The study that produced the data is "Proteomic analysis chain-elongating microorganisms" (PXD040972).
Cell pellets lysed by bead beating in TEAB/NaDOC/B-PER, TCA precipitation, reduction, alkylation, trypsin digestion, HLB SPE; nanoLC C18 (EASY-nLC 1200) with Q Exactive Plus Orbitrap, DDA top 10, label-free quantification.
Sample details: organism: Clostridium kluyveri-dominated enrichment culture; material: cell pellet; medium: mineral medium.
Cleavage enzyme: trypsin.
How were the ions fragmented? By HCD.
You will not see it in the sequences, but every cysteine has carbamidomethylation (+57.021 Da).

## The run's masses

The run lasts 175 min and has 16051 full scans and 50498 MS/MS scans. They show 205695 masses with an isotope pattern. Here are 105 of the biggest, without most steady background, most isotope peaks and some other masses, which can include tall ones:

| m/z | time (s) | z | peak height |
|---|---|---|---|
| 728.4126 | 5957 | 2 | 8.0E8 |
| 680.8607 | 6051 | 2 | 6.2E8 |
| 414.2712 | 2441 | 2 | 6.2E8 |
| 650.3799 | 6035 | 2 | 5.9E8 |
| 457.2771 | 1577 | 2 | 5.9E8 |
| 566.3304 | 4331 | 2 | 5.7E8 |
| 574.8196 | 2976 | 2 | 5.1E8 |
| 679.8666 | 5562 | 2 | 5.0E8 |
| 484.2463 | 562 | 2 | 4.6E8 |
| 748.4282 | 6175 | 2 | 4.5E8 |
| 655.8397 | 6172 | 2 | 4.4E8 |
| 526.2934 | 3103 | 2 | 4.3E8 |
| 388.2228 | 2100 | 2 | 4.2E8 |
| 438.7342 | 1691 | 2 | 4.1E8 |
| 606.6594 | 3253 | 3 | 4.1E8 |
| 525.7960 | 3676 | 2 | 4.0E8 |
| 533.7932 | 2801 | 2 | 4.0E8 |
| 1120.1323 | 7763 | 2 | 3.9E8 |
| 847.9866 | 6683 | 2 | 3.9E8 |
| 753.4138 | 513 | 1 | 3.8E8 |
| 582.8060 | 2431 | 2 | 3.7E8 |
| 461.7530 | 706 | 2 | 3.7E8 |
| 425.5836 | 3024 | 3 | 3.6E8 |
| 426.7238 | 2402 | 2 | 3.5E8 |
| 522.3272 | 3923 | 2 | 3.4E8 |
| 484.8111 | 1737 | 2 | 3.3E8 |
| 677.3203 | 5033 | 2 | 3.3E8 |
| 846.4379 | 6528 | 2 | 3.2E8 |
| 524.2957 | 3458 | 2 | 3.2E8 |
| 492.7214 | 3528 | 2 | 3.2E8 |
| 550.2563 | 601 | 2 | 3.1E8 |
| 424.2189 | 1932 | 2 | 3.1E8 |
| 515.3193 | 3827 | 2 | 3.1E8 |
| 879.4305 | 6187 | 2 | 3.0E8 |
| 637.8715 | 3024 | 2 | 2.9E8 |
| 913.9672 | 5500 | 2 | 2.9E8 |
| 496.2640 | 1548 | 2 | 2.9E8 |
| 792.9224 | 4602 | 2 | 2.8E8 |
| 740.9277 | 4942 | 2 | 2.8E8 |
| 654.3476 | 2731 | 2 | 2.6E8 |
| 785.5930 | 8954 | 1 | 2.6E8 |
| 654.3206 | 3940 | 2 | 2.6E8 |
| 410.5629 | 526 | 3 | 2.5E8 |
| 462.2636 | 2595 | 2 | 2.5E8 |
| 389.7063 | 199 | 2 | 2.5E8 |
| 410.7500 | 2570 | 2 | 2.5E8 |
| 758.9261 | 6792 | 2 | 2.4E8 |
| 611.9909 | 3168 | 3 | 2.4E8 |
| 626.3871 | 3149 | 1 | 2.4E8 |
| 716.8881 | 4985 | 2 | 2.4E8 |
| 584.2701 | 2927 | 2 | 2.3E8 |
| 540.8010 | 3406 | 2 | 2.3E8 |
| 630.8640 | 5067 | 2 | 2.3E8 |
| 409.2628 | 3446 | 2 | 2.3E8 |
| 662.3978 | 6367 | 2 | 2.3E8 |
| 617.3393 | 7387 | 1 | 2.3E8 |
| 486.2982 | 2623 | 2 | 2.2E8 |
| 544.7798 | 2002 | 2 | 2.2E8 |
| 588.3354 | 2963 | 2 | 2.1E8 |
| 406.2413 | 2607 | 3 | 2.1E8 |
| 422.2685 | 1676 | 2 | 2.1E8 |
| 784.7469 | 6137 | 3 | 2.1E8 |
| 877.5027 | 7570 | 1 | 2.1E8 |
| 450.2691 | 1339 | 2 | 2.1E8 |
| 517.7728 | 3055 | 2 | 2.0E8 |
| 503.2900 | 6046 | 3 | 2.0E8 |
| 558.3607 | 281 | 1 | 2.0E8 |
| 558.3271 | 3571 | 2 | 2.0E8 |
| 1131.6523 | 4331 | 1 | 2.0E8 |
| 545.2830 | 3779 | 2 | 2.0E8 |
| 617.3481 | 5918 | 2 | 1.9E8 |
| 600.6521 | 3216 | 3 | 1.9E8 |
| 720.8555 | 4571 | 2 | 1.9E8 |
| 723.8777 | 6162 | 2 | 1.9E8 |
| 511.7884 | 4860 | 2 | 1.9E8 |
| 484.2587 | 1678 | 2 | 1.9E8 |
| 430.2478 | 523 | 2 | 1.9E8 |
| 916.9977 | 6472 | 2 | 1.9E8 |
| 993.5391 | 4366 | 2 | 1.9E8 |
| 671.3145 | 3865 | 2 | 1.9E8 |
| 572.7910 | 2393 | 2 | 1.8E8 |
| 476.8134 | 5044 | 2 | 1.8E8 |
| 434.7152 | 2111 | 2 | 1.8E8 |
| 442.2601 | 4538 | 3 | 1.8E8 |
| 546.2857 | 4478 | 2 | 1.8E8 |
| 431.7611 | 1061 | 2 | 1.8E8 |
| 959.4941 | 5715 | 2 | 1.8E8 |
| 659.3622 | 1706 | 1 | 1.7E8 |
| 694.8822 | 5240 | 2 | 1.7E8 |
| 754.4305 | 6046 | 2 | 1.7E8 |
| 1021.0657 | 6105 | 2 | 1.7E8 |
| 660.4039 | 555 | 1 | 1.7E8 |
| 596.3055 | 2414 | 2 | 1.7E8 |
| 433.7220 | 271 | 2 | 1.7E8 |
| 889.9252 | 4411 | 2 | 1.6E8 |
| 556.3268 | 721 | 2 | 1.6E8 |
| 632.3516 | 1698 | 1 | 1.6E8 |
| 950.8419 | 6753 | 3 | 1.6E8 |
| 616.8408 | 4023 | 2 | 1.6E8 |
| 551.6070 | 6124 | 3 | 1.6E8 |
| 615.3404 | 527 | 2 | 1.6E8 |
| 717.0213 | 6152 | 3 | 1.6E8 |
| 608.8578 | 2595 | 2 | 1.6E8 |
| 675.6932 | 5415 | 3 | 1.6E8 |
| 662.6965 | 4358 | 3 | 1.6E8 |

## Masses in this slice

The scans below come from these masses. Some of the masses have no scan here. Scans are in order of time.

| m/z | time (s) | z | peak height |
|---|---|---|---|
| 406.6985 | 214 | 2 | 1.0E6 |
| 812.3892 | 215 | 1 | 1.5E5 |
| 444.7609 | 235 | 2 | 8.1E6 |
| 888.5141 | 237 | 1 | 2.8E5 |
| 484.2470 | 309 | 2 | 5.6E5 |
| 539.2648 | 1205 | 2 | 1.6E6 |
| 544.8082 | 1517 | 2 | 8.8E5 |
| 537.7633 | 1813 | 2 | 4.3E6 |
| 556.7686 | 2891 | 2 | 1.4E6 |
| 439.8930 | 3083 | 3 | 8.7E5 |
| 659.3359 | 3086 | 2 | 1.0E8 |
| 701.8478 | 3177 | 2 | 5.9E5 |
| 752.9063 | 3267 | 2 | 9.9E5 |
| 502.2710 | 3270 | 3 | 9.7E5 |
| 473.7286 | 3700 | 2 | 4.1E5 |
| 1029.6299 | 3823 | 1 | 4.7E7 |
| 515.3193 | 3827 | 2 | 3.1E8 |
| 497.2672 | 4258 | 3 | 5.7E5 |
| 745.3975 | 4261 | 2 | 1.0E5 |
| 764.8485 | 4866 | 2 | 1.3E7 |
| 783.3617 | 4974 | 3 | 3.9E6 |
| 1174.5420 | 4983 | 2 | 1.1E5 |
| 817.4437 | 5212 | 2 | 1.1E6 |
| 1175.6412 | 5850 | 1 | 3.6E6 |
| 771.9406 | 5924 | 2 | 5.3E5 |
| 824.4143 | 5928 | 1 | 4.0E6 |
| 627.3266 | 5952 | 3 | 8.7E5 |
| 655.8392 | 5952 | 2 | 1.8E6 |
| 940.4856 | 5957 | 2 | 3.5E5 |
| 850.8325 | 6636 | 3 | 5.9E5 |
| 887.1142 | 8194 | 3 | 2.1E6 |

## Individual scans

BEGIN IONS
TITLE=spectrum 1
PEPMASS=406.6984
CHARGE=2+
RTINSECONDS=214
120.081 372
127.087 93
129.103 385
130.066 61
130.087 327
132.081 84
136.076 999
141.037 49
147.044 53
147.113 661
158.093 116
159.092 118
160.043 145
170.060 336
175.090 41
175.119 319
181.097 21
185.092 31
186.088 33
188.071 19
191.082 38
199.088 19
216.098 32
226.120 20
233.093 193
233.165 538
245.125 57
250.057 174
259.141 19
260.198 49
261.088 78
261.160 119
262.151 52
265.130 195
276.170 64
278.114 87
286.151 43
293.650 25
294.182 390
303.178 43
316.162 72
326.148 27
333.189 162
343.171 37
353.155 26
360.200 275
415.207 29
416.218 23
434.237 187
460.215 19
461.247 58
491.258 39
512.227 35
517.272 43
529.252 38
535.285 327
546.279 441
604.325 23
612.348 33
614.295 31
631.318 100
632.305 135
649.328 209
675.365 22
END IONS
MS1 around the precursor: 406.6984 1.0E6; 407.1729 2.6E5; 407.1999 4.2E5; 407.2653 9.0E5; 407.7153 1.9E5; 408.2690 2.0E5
Plausible peptides: {"YNTTASR": "very strong, 98%"}
Fragment ions: 136.08 is imm Y; 535.29 is y5; 175.12 is y1; 649.33 is y6; 434.24 is y4; 333.19 is y3; 632.31 is y6-NH3; 158.09 is y1-NH3; 631.32 is y6-H2O; 278.11 is b2; 261.09 is b2-NH3; 316.16 is y3-NH3; 245.13 is y2-NH3; 262.15 is y2; 517.27 is y5-H2O; 259.14 is y5-H2O++

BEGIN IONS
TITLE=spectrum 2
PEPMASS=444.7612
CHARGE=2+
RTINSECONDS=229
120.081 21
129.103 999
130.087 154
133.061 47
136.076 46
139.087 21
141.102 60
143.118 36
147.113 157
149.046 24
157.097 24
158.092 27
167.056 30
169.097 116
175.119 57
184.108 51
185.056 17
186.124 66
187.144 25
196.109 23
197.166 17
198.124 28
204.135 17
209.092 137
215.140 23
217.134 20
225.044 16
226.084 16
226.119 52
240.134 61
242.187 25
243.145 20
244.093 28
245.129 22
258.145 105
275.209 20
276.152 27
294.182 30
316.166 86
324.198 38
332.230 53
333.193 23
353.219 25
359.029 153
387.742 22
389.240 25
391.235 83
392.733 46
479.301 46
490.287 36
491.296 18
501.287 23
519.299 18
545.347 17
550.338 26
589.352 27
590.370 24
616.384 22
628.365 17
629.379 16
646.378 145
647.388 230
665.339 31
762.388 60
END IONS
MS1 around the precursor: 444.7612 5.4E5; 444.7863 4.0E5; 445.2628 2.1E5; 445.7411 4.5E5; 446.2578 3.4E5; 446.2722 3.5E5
Plausible peptides: {"NKGVTLEK": "very strong, 99%"}
Fragment ions: 129.10 is y1-H2O; 147.11 is y1; 130.09 is y1-NH3; 646.38 is y6; 258.15 is y2-H2O; 226.12 is b2-NH3; 490.29 is y4; 276.15 is y2; 589.35 is y5; 389.24 is y3; 387.74 is y7++; 243.15 is b2; 628.37 is y6-H2O

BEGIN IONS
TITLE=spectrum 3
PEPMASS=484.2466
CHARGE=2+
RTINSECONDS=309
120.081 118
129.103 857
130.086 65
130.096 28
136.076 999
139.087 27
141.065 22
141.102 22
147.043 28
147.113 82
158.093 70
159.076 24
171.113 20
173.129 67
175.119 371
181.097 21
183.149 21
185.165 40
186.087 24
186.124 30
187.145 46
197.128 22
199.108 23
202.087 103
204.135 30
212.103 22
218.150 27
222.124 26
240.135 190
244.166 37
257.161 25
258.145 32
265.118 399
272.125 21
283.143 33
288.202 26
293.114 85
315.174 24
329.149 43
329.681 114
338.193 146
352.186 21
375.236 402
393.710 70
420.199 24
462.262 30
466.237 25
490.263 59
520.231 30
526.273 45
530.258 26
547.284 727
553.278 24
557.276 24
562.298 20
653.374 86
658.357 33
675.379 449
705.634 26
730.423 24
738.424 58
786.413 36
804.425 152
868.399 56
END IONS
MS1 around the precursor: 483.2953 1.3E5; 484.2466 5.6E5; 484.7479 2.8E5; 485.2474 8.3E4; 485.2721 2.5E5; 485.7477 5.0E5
Plausible peptides: {"YEKGDSIR": "very strong, 99%"}
Fragment ions: 136.08 is imm Y; 547.28 is y5; 675.38 is y6; 375.24 is y3; 265.12 is a2; 175.12 is y1; 240.14 is int EK-H2O; 804.43 is y7; 338.19 is y6++; 329.68 is y6-NH3++; 293.11 is b2; 158.09 is y1-NH3; 393.71 is y7-H2O++; 490.26 is y4; 786.41 is y7-H2O; 658.36 is y6-NH3; 258.15 is int EK; 186.12 is int KG; 530.26 is y5-NH3; 288.20 is y2

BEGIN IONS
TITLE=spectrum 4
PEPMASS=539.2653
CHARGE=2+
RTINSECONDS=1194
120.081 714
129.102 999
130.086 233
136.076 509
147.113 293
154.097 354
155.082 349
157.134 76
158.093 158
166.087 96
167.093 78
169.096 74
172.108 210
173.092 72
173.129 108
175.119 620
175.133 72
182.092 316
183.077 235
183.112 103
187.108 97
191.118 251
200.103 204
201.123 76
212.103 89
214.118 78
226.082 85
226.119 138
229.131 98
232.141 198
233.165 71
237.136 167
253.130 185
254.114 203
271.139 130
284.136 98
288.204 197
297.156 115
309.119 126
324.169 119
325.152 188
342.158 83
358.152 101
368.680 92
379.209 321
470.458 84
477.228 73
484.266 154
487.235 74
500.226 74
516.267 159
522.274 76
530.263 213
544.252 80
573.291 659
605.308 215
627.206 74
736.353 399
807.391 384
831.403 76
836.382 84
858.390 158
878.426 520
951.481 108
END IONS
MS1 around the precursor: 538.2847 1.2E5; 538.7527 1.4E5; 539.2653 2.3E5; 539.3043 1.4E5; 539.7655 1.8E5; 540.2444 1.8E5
Plausible peptides: {"QAAAYGHFGR": "very strong, 99%"}
Fragment ions: 120.08 is imm F; 573.29 is y5; 175.12 is y1; 878.43 is y8; 136.08 is imm Y; 736.35 is y6; 807.39 is y7; 379.21 is y3; 182.09 is b2-H2O; 183.08 is b2-NH3; 530.26 is parent-H2O++; 172.11 is a2; 200.10 is b2; 254.11 is b3-NH3; 232.14 is y2; 325.15 is b4-NH3; 253.13 is b3-H2O; 516.27 is y4; 158.09 is y1-NH3; 271.14 is b3; 324.17 is b4-H2O; 358.15 is int YGH; 368.68 is y6++; 342.16 is int GHF; 544.25 is b6-H2O; 214.12 is int AAA; 487.24 is b5-H2O

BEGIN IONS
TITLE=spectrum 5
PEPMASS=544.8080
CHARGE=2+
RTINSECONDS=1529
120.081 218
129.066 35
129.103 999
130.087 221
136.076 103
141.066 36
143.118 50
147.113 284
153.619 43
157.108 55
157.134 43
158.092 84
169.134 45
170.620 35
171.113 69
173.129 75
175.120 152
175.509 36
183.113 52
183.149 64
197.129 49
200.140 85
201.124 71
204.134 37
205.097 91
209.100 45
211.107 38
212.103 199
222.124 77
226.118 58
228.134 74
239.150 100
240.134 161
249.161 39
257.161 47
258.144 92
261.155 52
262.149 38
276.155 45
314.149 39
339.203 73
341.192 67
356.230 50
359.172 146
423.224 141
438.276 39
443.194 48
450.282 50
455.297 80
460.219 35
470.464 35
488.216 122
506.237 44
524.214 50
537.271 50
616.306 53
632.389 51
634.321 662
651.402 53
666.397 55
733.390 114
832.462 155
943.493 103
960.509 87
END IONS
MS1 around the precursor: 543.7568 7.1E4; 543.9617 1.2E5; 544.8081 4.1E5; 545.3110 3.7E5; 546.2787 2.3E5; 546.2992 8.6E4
Plausible peptides: {"KQVVPNFEK": "very strong, 99%"}
Fragment ions: 129.10 is y1-H2O; 634.32 is y5; 147.11 is y1; 130.09 is y1-NH3; 120.08 is imm F; 212.10 is int PN; 240.13 is b2-NH3; 832.46 is y7; 359.17 is int PNF; 423.22 is y3; 488.22 is int PNFE; 733.39 is y6; 943.49 is y8-NH3; 239.15 is b2-H2O; 258.14 is y2-H2O; 960.51 is y8; 200.14 is int QV-CO; 455.30 is b4; 228.13 is int QV; 339.20 is b3-NH3; 666.40 is b6; 616.31 is y5-H2O; 537.27 is y4; 356.23 is b3; 197.13 is int VP; 257.16 is b2; 276.16 is y2; 169.13 is int VP-CO; 438.28 is b4-NH3

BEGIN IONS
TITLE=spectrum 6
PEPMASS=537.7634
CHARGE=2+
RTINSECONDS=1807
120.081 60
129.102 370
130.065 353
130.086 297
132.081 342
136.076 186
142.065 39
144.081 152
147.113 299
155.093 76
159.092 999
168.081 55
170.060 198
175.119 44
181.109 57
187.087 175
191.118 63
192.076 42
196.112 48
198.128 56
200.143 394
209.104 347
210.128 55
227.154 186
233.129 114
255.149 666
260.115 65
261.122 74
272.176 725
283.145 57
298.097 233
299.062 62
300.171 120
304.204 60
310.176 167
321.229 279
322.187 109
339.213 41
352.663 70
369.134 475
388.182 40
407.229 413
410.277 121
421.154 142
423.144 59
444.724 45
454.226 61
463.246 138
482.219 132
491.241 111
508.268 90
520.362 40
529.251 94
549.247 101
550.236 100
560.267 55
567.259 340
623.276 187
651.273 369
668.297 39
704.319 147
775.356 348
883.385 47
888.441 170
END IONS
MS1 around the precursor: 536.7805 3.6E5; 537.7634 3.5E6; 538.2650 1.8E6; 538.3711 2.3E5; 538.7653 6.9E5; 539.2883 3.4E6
Plausible peptides: {"WLAIDDDAR": "weak, 50%"}
Fragment ions: 159.09 is imm W; 272.18 is a2; 775.36 is y7; 888.44 is y8; 704.32 is y6; 300.17 is b2; 529.25 is parent-NH3++; 352.66 is y6++; 444.72 is y8++; 175.12 is y1; 388.18 is y7++

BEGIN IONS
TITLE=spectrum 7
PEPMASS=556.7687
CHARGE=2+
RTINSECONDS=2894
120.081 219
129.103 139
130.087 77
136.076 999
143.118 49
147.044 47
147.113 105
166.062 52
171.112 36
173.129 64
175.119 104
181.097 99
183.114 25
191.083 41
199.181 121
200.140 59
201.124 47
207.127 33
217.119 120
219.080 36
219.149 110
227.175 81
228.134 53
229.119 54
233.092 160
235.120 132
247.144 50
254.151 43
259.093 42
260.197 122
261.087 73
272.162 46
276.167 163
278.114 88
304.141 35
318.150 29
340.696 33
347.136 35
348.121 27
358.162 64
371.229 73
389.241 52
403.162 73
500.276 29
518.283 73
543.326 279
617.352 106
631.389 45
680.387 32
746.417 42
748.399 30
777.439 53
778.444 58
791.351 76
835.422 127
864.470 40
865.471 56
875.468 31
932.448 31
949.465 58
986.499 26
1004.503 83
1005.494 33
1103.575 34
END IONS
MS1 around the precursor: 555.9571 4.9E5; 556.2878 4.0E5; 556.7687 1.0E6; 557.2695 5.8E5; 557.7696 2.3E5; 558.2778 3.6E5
Plausible peptides: {"YNSMVEELK": "very strong, 99%"}
Fragment ions: 136.08 is imm Y; 129.10 is y1-H2O; 835.42 is y7; 260.20 is y2; 617.35 is y5; 147.11 is y1; 278.11 is b2; 130.09 is y1-NH3; 261.09 is b2-NH3; 518.28 is y4; 371.23 is y3-H2O; 358.16 is int VEE; 949.47 is y8; 389.24 is y3; 347.14 is b3-H2O; 932.45 is y8-NH3; 748.40 is y6; 500.28 is y4-H2O; 318.15 is int SMV; 348.12 is b3-NH3

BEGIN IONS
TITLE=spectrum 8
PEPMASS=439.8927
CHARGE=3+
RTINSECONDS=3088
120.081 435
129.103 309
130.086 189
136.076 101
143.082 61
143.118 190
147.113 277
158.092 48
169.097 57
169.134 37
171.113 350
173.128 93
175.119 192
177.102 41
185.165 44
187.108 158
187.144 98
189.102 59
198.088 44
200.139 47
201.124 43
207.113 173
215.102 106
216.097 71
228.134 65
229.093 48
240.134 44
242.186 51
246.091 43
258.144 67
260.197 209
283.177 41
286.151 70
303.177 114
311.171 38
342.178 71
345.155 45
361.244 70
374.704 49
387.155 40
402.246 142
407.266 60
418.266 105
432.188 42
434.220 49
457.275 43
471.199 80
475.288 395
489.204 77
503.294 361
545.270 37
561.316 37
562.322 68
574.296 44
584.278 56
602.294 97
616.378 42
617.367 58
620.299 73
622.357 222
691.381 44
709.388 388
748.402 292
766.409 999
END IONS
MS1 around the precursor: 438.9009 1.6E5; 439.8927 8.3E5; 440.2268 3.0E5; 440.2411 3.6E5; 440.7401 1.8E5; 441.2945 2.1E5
Plausible peptides: {"VDVDGDTLTVQR": "very strong, 99%"}
Fragment ions: 503.29 is y4; 175.12 is y1; 187.11 is a2; 402.25 is y3; 303.18 is y2; 215.10 is b2; 286.15 is y2-NH3; 434.22 is parent-NH3+++; 158.09 is y1-NH3; 616.38 is y5

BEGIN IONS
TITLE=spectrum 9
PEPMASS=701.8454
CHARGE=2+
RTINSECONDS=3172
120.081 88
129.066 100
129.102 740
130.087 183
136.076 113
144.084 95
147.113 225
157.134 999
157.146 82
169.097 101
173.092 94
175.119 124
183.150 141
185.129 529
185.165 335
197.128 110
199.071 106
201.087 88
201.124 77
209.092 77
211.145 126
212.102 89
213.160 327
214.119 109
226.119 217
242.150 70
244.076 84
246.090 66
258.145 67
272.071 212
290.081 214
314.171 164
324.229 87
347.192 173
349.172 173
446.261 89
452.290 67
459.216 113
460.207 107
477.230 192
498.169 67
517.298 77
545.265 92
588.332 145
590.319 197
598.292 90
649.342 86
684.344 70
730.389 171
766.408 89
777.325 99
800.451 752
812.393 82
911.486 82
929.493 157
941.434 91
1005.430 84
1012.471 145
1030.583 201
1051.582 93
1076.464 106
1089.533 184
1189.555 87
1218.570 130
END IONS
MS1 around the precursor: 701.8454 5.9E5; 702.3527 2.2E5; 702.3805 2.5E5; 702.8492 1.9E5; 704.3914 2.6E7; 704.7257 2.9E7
Plausible peptides: {"ALECEPLLQSDK": "very strong, 99%"}
Fragment ions: 157.13 is a2; 800.45 is y7; 129.10 is y1-H2O; 185.13 is b2; 147.11 is y1; 290.08 is int EC; 272.07 is int EC-H2O; 590.32 is y5; 477.23 is y4; 1089.53 is y9; 130.09 is y1-NH3; 349.17 is y3; 314.17 is b3; 929.49 is y8; 183.15 is int PL-CO; 1218.57 is y10; 211.15 is int PL; 459.22 is y4-H2O; 460.21 is y4-NH3; 545.27 is y9++; 324.23 is int PLL; 911.49 is y8-H2O; 242.15 is int LQ; 452.29 is int PLLQ

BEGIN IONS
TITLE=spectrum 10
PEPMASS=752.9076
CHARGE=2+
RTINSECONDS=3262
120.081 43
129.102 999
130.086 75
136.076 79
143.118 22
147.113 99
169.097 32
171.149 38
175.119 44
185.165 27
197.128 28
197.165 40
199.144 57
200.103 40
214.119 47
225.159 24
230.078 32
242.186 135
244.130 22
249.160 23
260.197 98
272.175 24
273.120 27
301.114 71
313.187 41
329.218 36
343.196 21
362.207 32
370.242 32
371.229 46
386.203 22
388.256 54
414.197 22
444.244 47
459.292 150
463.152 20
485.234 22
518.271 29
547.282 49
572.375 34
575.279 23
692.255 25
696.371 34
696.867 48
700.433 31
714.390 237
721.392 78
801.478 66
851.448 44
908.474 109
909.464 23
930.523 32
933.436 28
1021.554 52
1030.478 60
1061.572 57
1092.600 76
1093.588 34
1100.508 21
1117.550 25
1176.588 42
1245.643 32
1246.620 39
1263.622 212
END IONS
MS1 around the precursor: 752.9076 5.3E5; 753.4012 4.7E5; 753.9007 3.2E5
Plausible peptides: {"LKSDMETQIAQLK": "very strong, 99%"}
Fragment ions: 129.10 is y1-H2O; 1263.62 is y11; 459.29 is y4; 242.19 is b2; 147.11 is y1; 260.20 is y2; 130.09 is y1-NH3; 801.48 is y7; 1061.57 is y9; 388.26 is y3; 696.87 is y12++ iso1; 444.24 is b4; 371.23 is y3-NH3; 1176.59 is y10; 313.19 is int QIA; 1246.62 is y11-NH3; 329.22 is b3; 696.37 is y12++; 572.38 is y5; 930.52 is y8; 370.24 is y3-H2O; 700.43 is y6; 933.44 is b8; 1117.55 is b10; 225.16 is b2-NH3; 575.28 is b5; 1100.51 is b10-NH3; 343.20 is int TQI; 463.15 is int SDME

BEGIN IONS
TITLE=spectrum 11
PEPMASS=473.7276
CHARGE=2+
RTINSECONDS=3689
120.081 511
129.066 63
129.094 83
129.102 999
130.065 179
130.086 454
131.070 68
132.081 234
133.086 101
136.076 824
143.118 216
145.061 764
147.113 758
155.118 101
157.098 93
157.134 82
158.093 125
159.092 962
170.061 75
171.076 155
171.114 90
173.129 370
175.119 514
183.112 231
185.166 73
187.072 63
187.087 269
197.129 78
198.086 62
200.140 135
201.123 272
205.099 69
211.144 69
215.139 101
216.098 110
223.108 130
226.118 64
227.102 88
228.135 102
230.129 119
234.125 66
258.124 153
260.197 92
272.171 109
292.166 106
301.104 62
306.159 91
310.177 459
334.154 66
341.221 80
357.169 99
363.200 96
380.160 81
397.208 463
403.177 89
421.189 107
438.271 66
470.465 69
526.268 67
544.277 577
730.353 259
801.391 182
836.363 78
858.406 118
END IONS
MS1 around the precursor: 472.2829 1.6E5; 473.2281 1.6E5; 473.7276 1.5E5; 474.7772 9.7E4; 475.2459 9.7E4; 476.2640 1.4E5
Plausible peptides: {"SGAWFSYK with an M+1 precursor": "very strong, 99%"}
Fragment ions: 129.10 is y1-H2O; 159.09 is imm W; 136.08 is imm Y; 145.06 is b2; 147.11 is y1; 544.28 is y4; 120.08 is imm F; 397.21 is y3; 310.18 is y2; 130.09 is y1-NH3; 730.35 is y5; 801.39 is y6; 258.12 is int AW; 230.13 is int AW-CO; 858.41 is y7; 216.10 is b3; 421.19 is int WFS; 292.17 is y2-H2O; 357.17 is y5-NH3++; 306.16 is int WF-CO; 403.18 is int WFS-H2O; 526.27 is y4-H2O; 334.15 is int WF; 129.07 is int GA; 198.09 is b3-H2O

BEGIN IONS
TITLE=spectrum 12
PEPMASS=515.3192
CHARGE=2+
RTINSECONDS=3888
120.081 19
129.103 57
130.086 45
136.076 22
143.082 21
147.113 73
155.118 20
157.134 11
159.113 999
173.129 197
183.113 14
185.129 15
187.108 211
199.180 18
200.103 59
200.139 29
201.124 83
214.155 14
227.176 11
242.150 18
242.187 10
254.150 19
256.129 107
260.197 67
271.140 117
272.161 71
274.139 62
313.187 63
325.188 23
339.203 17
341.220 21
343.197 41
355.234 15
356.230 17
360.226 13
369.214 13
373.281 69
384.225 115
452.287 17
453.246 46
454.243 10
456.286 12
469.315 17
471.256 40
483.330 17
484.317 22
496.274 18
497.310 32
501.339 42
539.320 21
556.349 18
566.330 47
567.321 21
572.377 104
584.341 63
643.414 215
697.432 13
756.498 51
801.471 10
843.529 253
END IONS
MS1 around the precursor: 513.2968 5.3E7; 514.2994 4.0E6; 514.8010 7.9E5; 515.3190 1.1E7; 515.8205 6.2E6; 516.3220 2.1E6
Plausible peptides: {"SVSLAAQLIK": "very strong, 99%"}
Fragment ions: 159.11 is a2; 843.53 is y8; 643.41 is y6; 187.11 is b2; 173.13 is int SL-CO; 271.14 is int AAQ; 384.23 is int LAAQ; 256.13 is b3-H2O; 572.38 is y5; 201.12 is int SL; 147.11 is y1; 272.16 is int SLA; 373.28 is y3; 260.20 is y2; 313.19 is int AQL; 274.14 is b3; 200.10 is int AQ; 129.10 is y1-H2O; 756.50 is y7; 130.09 is y1-NH3; 501.34 is y4; 343.20 is int SLAA; 484.32 is y4-NH3; 143.08 is int AA; 254.15 is int SLA-H2O; 242.15 is int QL; 199.18 is int LI-CO; 483.33 is y4-H2O; 355.23 is int QLI; 185.13 is int LA; 183.11 is int SL-H2O; 214.16 is int QL-CO; 369.21 is b4-H2O; 227.18 is int LI; 157.13 is int LA-CO; 242.19 is y2-H2O

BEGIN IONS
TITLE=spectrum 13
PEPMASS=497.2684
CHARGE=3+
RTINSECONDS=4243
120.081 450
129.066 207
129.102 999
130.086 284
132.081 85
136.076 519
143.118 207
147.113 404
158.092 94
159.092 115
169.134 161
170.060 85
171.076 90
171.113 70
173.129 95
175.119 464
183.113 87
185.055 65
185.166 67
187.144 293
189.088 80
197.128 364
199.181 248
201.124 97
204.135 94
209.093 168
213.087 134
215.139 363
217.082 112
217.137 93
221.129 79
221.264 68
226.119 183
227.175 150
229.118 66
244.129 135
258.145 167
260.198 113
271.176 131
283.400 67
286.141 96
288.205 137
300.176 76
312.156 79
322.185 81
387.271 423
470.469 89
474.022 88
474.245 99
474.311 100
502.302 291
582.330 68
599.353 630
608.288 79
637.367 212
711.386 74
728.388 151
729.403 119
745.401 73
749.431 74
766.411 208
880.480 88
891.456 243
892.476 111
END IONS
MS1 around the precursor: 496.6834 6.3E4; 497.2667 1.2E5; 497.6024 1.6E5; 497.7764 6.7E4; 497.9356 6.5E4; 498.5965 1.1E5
Plausible peptides: {"EILDKYEPDVIR": "very strong, 99%"}
Fragment ions: 599.35 is y5; 136.08 is imm Y; 175.12 is y1; 387.27 is y3; 215.14 is a2; 502.30 is y4; 891.46 is b7; 728.39 is y6; 288.21 is y2; 271.18 is y2-NH3; 158.09 is y1-NH3; 312.16 is int PDV; 300.18 is b5++; 745.40 is parent++; 582.33 is y5-NH3

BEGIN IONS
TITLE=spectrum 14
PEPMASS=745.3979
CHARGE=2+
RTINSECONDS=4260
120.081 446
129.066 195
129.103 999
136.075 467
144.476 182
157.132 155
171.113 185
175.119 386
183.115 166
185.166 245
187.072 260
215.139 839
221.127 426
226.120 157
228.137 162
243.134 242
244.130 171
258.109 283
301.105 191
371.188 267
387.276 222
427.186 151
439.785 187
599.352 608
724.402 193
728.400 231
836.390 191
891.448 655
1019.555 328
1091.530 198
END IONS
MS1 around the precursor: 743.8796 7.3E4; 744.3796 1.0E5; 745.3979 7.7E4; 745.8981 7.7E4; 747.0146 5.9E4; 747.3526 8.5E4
The same neutral mass as scan 13, at another charge and at about the same time. Shared peaks include that scan's b7, y1, y3 and y6.
Plausible peptides: {"EILDKYEPDVIR": "very strong, 99%"}
Fragment ions: 215.14 is a2; 891.45 is b7; 599.35 is b5; 136.08 is imm Y; 175.12 is y1; 1019.56 is y8; 243.13 is b2; 728.40 is y6; 387.28 is y3; 244.13 is int DK

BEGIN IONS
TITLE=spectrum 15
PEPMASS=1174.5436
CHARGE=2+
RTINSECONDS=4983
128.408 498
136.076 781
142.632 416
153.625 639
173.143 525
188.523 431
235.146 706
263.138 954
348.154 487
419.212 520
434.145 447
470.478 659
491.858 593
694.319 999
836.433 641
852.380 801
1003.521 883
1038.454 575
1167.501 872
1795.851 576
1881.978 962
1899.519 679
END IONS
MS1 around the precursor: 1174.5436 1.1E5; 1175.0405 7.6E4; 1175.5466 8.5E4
Plausible peptides: {"VYASDFTLNGIEADSASCDGKK": "weak, 60%"}
Fragment ions: 694.32 is y6; 263.14 is b2; 1167.50 is y11; 852.38 is y8; 136.08 is imm Y; 235.15 is a2; 1795.85 is y17-NH3; 1038.45 is y10

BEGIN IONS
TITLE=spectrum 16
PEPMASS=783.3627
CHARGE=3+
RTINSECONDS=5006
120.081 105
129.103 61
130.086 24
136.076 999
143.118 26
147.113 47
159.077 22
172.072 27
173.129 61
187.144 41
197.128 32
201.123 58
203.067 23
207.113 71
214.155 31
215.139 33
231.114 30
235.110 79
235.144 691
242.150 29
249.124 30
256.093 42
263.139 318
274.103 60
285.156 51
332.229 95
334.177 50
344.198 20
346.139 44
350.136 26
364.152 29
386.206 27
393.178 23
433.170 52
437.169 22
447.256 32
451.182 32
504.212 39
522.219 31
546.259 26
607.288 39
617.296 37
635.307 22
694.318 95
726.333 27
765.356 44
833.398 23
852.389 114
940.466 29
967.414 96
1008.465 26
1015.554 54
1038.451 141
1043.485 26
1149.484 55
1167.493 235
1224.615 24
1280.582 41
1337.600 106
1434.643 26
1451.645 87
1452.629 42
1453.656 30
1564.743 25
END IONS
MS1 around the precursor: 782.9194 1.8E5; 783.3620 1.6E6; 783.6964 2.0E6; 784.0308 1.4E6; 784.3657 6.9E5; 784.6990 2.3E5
Plausible peptides: {"VYASDFTLNGIEADSASCDGKK": "very strong, 99%"}
Fragment ions: 136.08 is imm Y; 235.14 is a2; 263.14 is b2; 1167.49 is y11; 1038.45 is y10; 852.39 is y8; 1337.60 is y13; 120.08 is imm F; 967.41 is y9; 332.23 is y3; 694.32 is y6; 1451.65 is y14; 235.11 is int YA; 207.11 is int YA-CO; 129.10 is y1-H2O; 274.10 is int ASD; 1149.48 is y11-H2O; 285.16 is int LNG; 334.18 is b3; 147.11 is y1; 346.14 is int DFT-H2O; 765.36 is y7; 256.09 is int ASD-H2O; 1280.58 is y12; 187.14 is int TL-CO; 607.29 is y5; 215.14 is int TL; 451.18 is int SDFT; 447.26 is y4; 197.13 is int TL-H2O; 231.11 is int FT-H2O; 249.12 is int FT; 364.15 is int DFT; 172.07 is int NG; 726.33 is y14++; 386.21 is int TLNG; 350.14 is int SDF; 130.09 is y1-NH3; 203.07 is int SD; 833.40 is y16++; 159.08 is int AS; 437.17 is int YASD

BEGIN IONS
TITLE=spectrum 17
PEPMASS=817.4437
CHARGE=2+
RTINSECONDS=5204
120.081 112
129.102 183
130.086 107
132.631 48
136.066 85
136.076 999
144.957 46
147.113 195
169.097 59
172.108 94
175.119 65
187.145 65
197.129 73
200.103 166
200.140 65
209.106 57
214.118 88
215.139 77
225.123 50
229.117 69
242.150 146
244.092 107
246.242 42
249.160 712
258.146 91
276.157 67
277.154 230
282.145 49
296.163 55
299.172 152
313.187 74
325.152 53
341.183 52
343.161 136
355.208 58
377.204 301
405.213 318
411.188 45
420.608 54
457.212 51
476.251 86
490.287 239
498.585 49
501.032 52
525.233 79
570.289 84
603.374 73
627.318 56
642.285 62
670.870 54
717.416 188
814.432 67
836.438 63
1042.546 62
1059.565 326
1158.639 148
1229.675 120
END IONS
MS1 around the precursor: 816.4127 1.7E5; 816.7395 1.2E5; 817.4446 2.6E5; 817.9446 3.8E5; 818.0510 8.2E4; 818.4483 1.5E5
Plausible peptides: {"YLQAVNEVNIITEK": "very strong, 99%"}
Fragment ions: 136.08 is imm Y; 249.16 is a2; 1059.57 is y9; 405.21 is b3; 377.20 is y3; 490.29 is y4; 277.15 is b2; 147.11 is y1; 717.42 is y6; 129.10 is y1-H2O; 200.10 is int QA; 299.17 is int QAV; 1158.64 is y10; 242.15 is int LQ; 343.16 is int VNE; 1229.68 is y11; 130.09 is y1-NH3; 244.09 is int NE; 172.11 is int QA-CO; 258.15 is y2-H2O; 214.12 is int VN; 476.25 is b4; 215.14 is int IT; 313.19 is int LQA; 197.13 is int IT-H2O; 603.37 is y5; 229.12 is int EV; 276.16 is y2; 187.15 is int IT-CO; 1042.55 is y9-NH3; 325.15 is int VNE-H2O

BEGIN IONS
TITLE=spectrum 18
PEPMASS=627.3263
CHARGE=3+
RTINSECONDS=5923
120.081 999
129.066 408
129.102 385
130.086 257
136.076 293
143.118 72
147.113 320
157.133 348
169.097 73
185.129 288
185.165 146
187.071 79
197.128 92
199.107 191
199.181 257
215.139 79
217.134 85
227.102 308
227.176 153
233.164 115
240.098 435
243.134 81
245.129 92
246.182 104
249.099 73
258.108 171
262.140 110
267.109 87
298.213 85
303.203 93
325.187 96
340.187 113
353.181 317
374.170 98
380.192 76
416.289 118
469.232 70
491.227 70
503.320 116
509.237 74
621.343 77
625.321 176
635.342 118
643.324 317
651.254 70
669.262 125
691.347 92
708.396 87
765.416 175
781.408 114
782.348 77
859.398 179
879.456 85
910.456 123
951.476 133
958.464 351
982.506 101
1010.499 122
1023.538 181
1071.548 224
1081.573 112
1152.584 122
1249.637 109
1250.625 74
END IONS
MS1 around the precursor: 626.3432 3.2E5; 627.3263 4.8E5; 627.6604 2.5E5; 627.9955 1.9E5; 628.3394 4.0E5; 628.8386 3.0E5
Plausible peptides: {"EQLIFPEIEYDKIDK": "very strong, 99%"}
Fragment ions: 120.08 is imm F; 240.10 is b2-H2O; 129.10 is y1-H2O; 147.11 is y1; 353.18 is b3-H2O; 136.08 is imm Y; 130.09 is y1-NH3; 1023.54 is y8; 625.32 is y10++; 258.11 is b2; 910.46 is y7; 1152.58 is y9; 503.32 is y4; 781.41 is y6; 340.19 is int PEI; 1081.57 is b9-H2O; 262.14 is y2; 1249.64 is y10; 374.17 is int FPE; 469.23 is int PEIE

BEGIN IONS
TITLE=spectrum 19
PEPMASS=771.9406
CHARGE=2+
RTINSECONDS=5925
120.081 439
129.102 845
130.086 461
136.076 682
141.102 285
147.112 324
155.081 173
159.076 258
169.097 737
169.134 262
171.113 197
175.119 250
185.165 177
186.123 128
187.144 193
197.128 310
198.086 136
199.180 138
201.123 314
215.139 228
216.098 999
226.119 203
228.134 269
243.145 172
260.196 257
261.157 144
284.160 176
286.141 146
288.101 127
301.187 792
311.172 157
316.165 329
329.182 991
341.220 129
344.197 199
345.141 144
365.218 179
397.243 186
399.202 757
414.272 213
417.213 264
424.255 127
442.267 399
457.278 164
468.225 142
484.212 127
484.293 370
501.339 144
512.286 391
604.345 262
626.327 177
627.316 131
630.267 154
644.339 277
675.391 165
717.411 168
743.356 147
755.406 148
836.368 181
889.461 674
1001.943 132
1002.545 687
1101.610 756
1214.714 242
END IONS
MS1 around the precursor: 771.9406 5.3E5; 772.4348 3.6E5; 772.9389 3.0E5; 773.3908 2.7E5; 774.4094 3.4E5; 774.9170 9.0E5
Plausible peptides: {"TGGLIVLGDSEQILK": "very strong, 99%"}
Fragment ions: 216.10 is b3; 329.18 is b4; 129.10 is y1-H2O; 301.19 is a4; 1101.61 is y10; 1002.55 is y9; 889.46 is y8; 130.09 is y1-NH3; 442.27 is b5; 147.11 is y1; 228.13 is int GGL; 159.08 is b2; 260.20 is y2; 1214.71 is y11; 414.27 is a5; 717.41 is y6; 311.17 is b4-H2O; 286.14 is int LGD; 501.34 is y4; 345.14 is int SEQ; 198.09 is b3-H2O; 341.22 is int GGLI; 424.26 is b5-H2O

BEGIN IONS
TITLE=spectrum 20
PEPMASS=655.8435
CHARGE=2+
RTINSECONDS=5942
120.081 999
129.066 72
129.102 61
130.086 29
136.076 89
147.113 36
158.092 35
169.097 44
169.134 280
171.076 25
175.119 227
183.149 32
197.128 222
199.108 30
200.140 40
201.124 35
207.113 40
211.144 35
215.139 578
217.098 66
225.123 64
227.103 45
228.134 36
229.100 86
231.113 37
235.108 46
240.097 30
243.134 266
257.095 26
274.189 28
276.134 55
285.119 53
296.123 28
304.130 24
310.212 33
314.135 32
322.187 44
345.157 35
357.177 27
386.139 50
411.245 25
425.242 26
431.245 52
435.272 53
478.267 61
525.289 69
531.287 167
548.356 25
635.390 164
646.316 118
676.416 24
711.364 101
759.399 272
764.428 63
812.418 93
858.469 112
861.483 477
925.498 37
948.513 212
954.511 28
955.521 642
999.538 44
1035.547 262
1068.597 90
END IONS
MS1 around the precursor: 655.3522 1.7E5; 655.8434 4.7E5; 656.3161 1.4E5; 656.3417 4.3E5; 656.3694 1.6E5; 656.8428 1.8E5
Plausible peptides: {"GAFSSPESILFR": "very strong, 99%"}
Fragment ions: 120.08 is imm F; 861.48 is y7; 1035.55 is y9; 175.12 is y1; 948.51 is y8; 635.39 is y5; 129.07 is b2; 764.43 is y6; 276.13 is b3; 435.27 is y3; 431.25 is y7++; 322.19 is y2; 345.16 is b4-H2O; 158.09 is y1-NH3; 314.14 is int SPE; 296.12 is int SPE-H2O; 548.36 is y4

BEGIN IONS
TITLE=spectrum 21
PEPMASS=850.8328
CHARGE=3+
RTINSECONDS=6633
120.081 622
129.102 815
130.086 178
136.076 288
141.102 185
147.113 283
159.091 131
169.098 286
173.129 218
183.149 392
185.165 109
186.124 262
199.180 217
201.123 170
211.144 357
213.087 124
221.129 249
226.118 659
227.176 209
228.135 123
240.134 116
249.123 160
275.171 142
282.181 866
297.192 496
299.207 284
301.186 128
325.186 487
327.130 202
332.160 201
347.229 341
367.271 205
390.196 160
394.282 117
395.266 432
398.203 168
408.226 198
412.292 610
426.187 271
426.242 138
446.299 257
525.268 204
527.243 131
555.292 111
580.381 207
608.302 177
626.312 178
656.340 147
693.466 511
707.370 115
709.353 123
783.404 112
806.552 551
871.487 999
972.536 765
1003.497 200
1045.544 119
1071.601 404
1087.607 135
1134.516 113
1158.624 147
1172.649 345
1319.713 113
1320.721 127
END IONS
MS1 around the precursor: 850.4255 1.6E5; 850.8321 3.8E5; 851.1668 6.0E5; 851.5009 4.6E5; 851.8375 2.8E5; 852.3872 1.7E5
Plausible peptides: {"IGKLPIAIPAGVTFTVTPDNVVTVK": "very strong, 99%"}
Fragment ions: 871.49 is y8; 282.18 is b3-NH3; 129.10 is y1-H2O; 972.54 is y9; 226.12 is int PAG; 120.08 is imm F; 412.29 is b4; 806.55 is b8; 693.47 is b7; 325.19 is int PAGV; 395.27 is b4-NH3; 1071.60 is y10; 183.15 is int LP-CO; 211.14 is int LP; 1172.65 is y11; 347.23 is y3; 169.10 is int PA; 299.21 is b3; 147.11 is y1; 186.12 is int GK; 446.30 is y4; 221.13 is int TF-CO; 173.13 is int VT-CO; 525.27 is int PDNVV; 327.13 is int PDN; 141.10 is b3-H2O++; 130.09 is y1-NH3; 626.31 is int PDNVVT; 201.12 is int VT; 249.12 is int TF; 1320.72 is y12 iso1; 213.09 is int PD; 228.14 is int AGV; 394.28 is b4-H2O; 1319.71 is y12

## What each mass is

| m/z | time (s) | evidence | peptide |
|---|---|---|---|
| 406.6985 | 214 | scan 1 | YNTTASR |
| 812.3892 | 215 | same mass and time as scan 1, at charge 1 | YNTTASR |
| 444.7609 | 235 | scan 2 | NKGVTLEK |
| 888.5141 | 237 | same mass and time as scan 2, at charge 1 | NKGVTLEK |
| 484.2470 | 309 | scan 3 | YEKGDSIR |
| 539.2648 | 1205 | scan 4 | QAAAYGHFGR |
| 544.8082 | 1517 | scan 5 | KQVVPNFEK |
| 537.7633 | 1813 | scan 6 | WLAIDDDAR (only a guess) |
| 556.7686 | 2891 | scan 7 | YNSMVEELK |
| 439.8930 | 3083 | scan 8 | VDVDGDTLTVQR |
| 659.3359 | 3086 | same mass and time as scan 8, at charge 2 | VDVDGDTLTVQR |
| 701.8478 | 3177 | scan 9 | ALECEPLLQSDK |
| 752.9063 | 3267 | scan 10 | LKSDMETQIAQLK |
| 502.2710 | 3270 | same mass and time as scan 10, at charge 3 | LKSDMETQIAQLK |
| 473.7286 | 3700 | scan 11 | SGAWFSYK with an M+1 precursor |
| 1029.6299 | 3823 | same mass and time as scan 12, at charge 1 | SVSLAAQLIK |
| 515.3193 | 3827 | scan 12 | SVSLAAQLIK |
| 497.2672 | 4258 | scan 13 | EILDKYEPDVIR |
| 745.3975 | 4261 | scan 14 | EILDKYEPDVIR |
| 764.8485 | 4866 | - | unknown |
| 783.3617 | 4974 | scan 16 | VYASDFTLNGIEADSASCDGKK |
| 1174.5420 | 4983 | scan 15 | VYASDFTLNGIEADSASCDGKK (uncertain) |
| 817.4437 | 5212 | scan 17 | YLQAVNEVNIITEK |
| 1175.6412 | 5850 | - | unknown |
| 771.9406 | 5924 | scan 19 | TGGLIVLGDSEQILK |
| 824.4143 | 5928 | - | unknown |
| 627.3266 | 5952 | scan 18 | EQLIFPEIEYDKIDK |
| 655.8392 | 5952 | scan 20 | GAFSSPESILFR |
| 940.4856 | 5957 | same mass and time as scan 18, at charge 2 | EQLIFPEIEYDKIDK |
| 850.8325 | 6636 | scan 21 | IGKLPIAIPAGVTFTVTPDNVVTVK |
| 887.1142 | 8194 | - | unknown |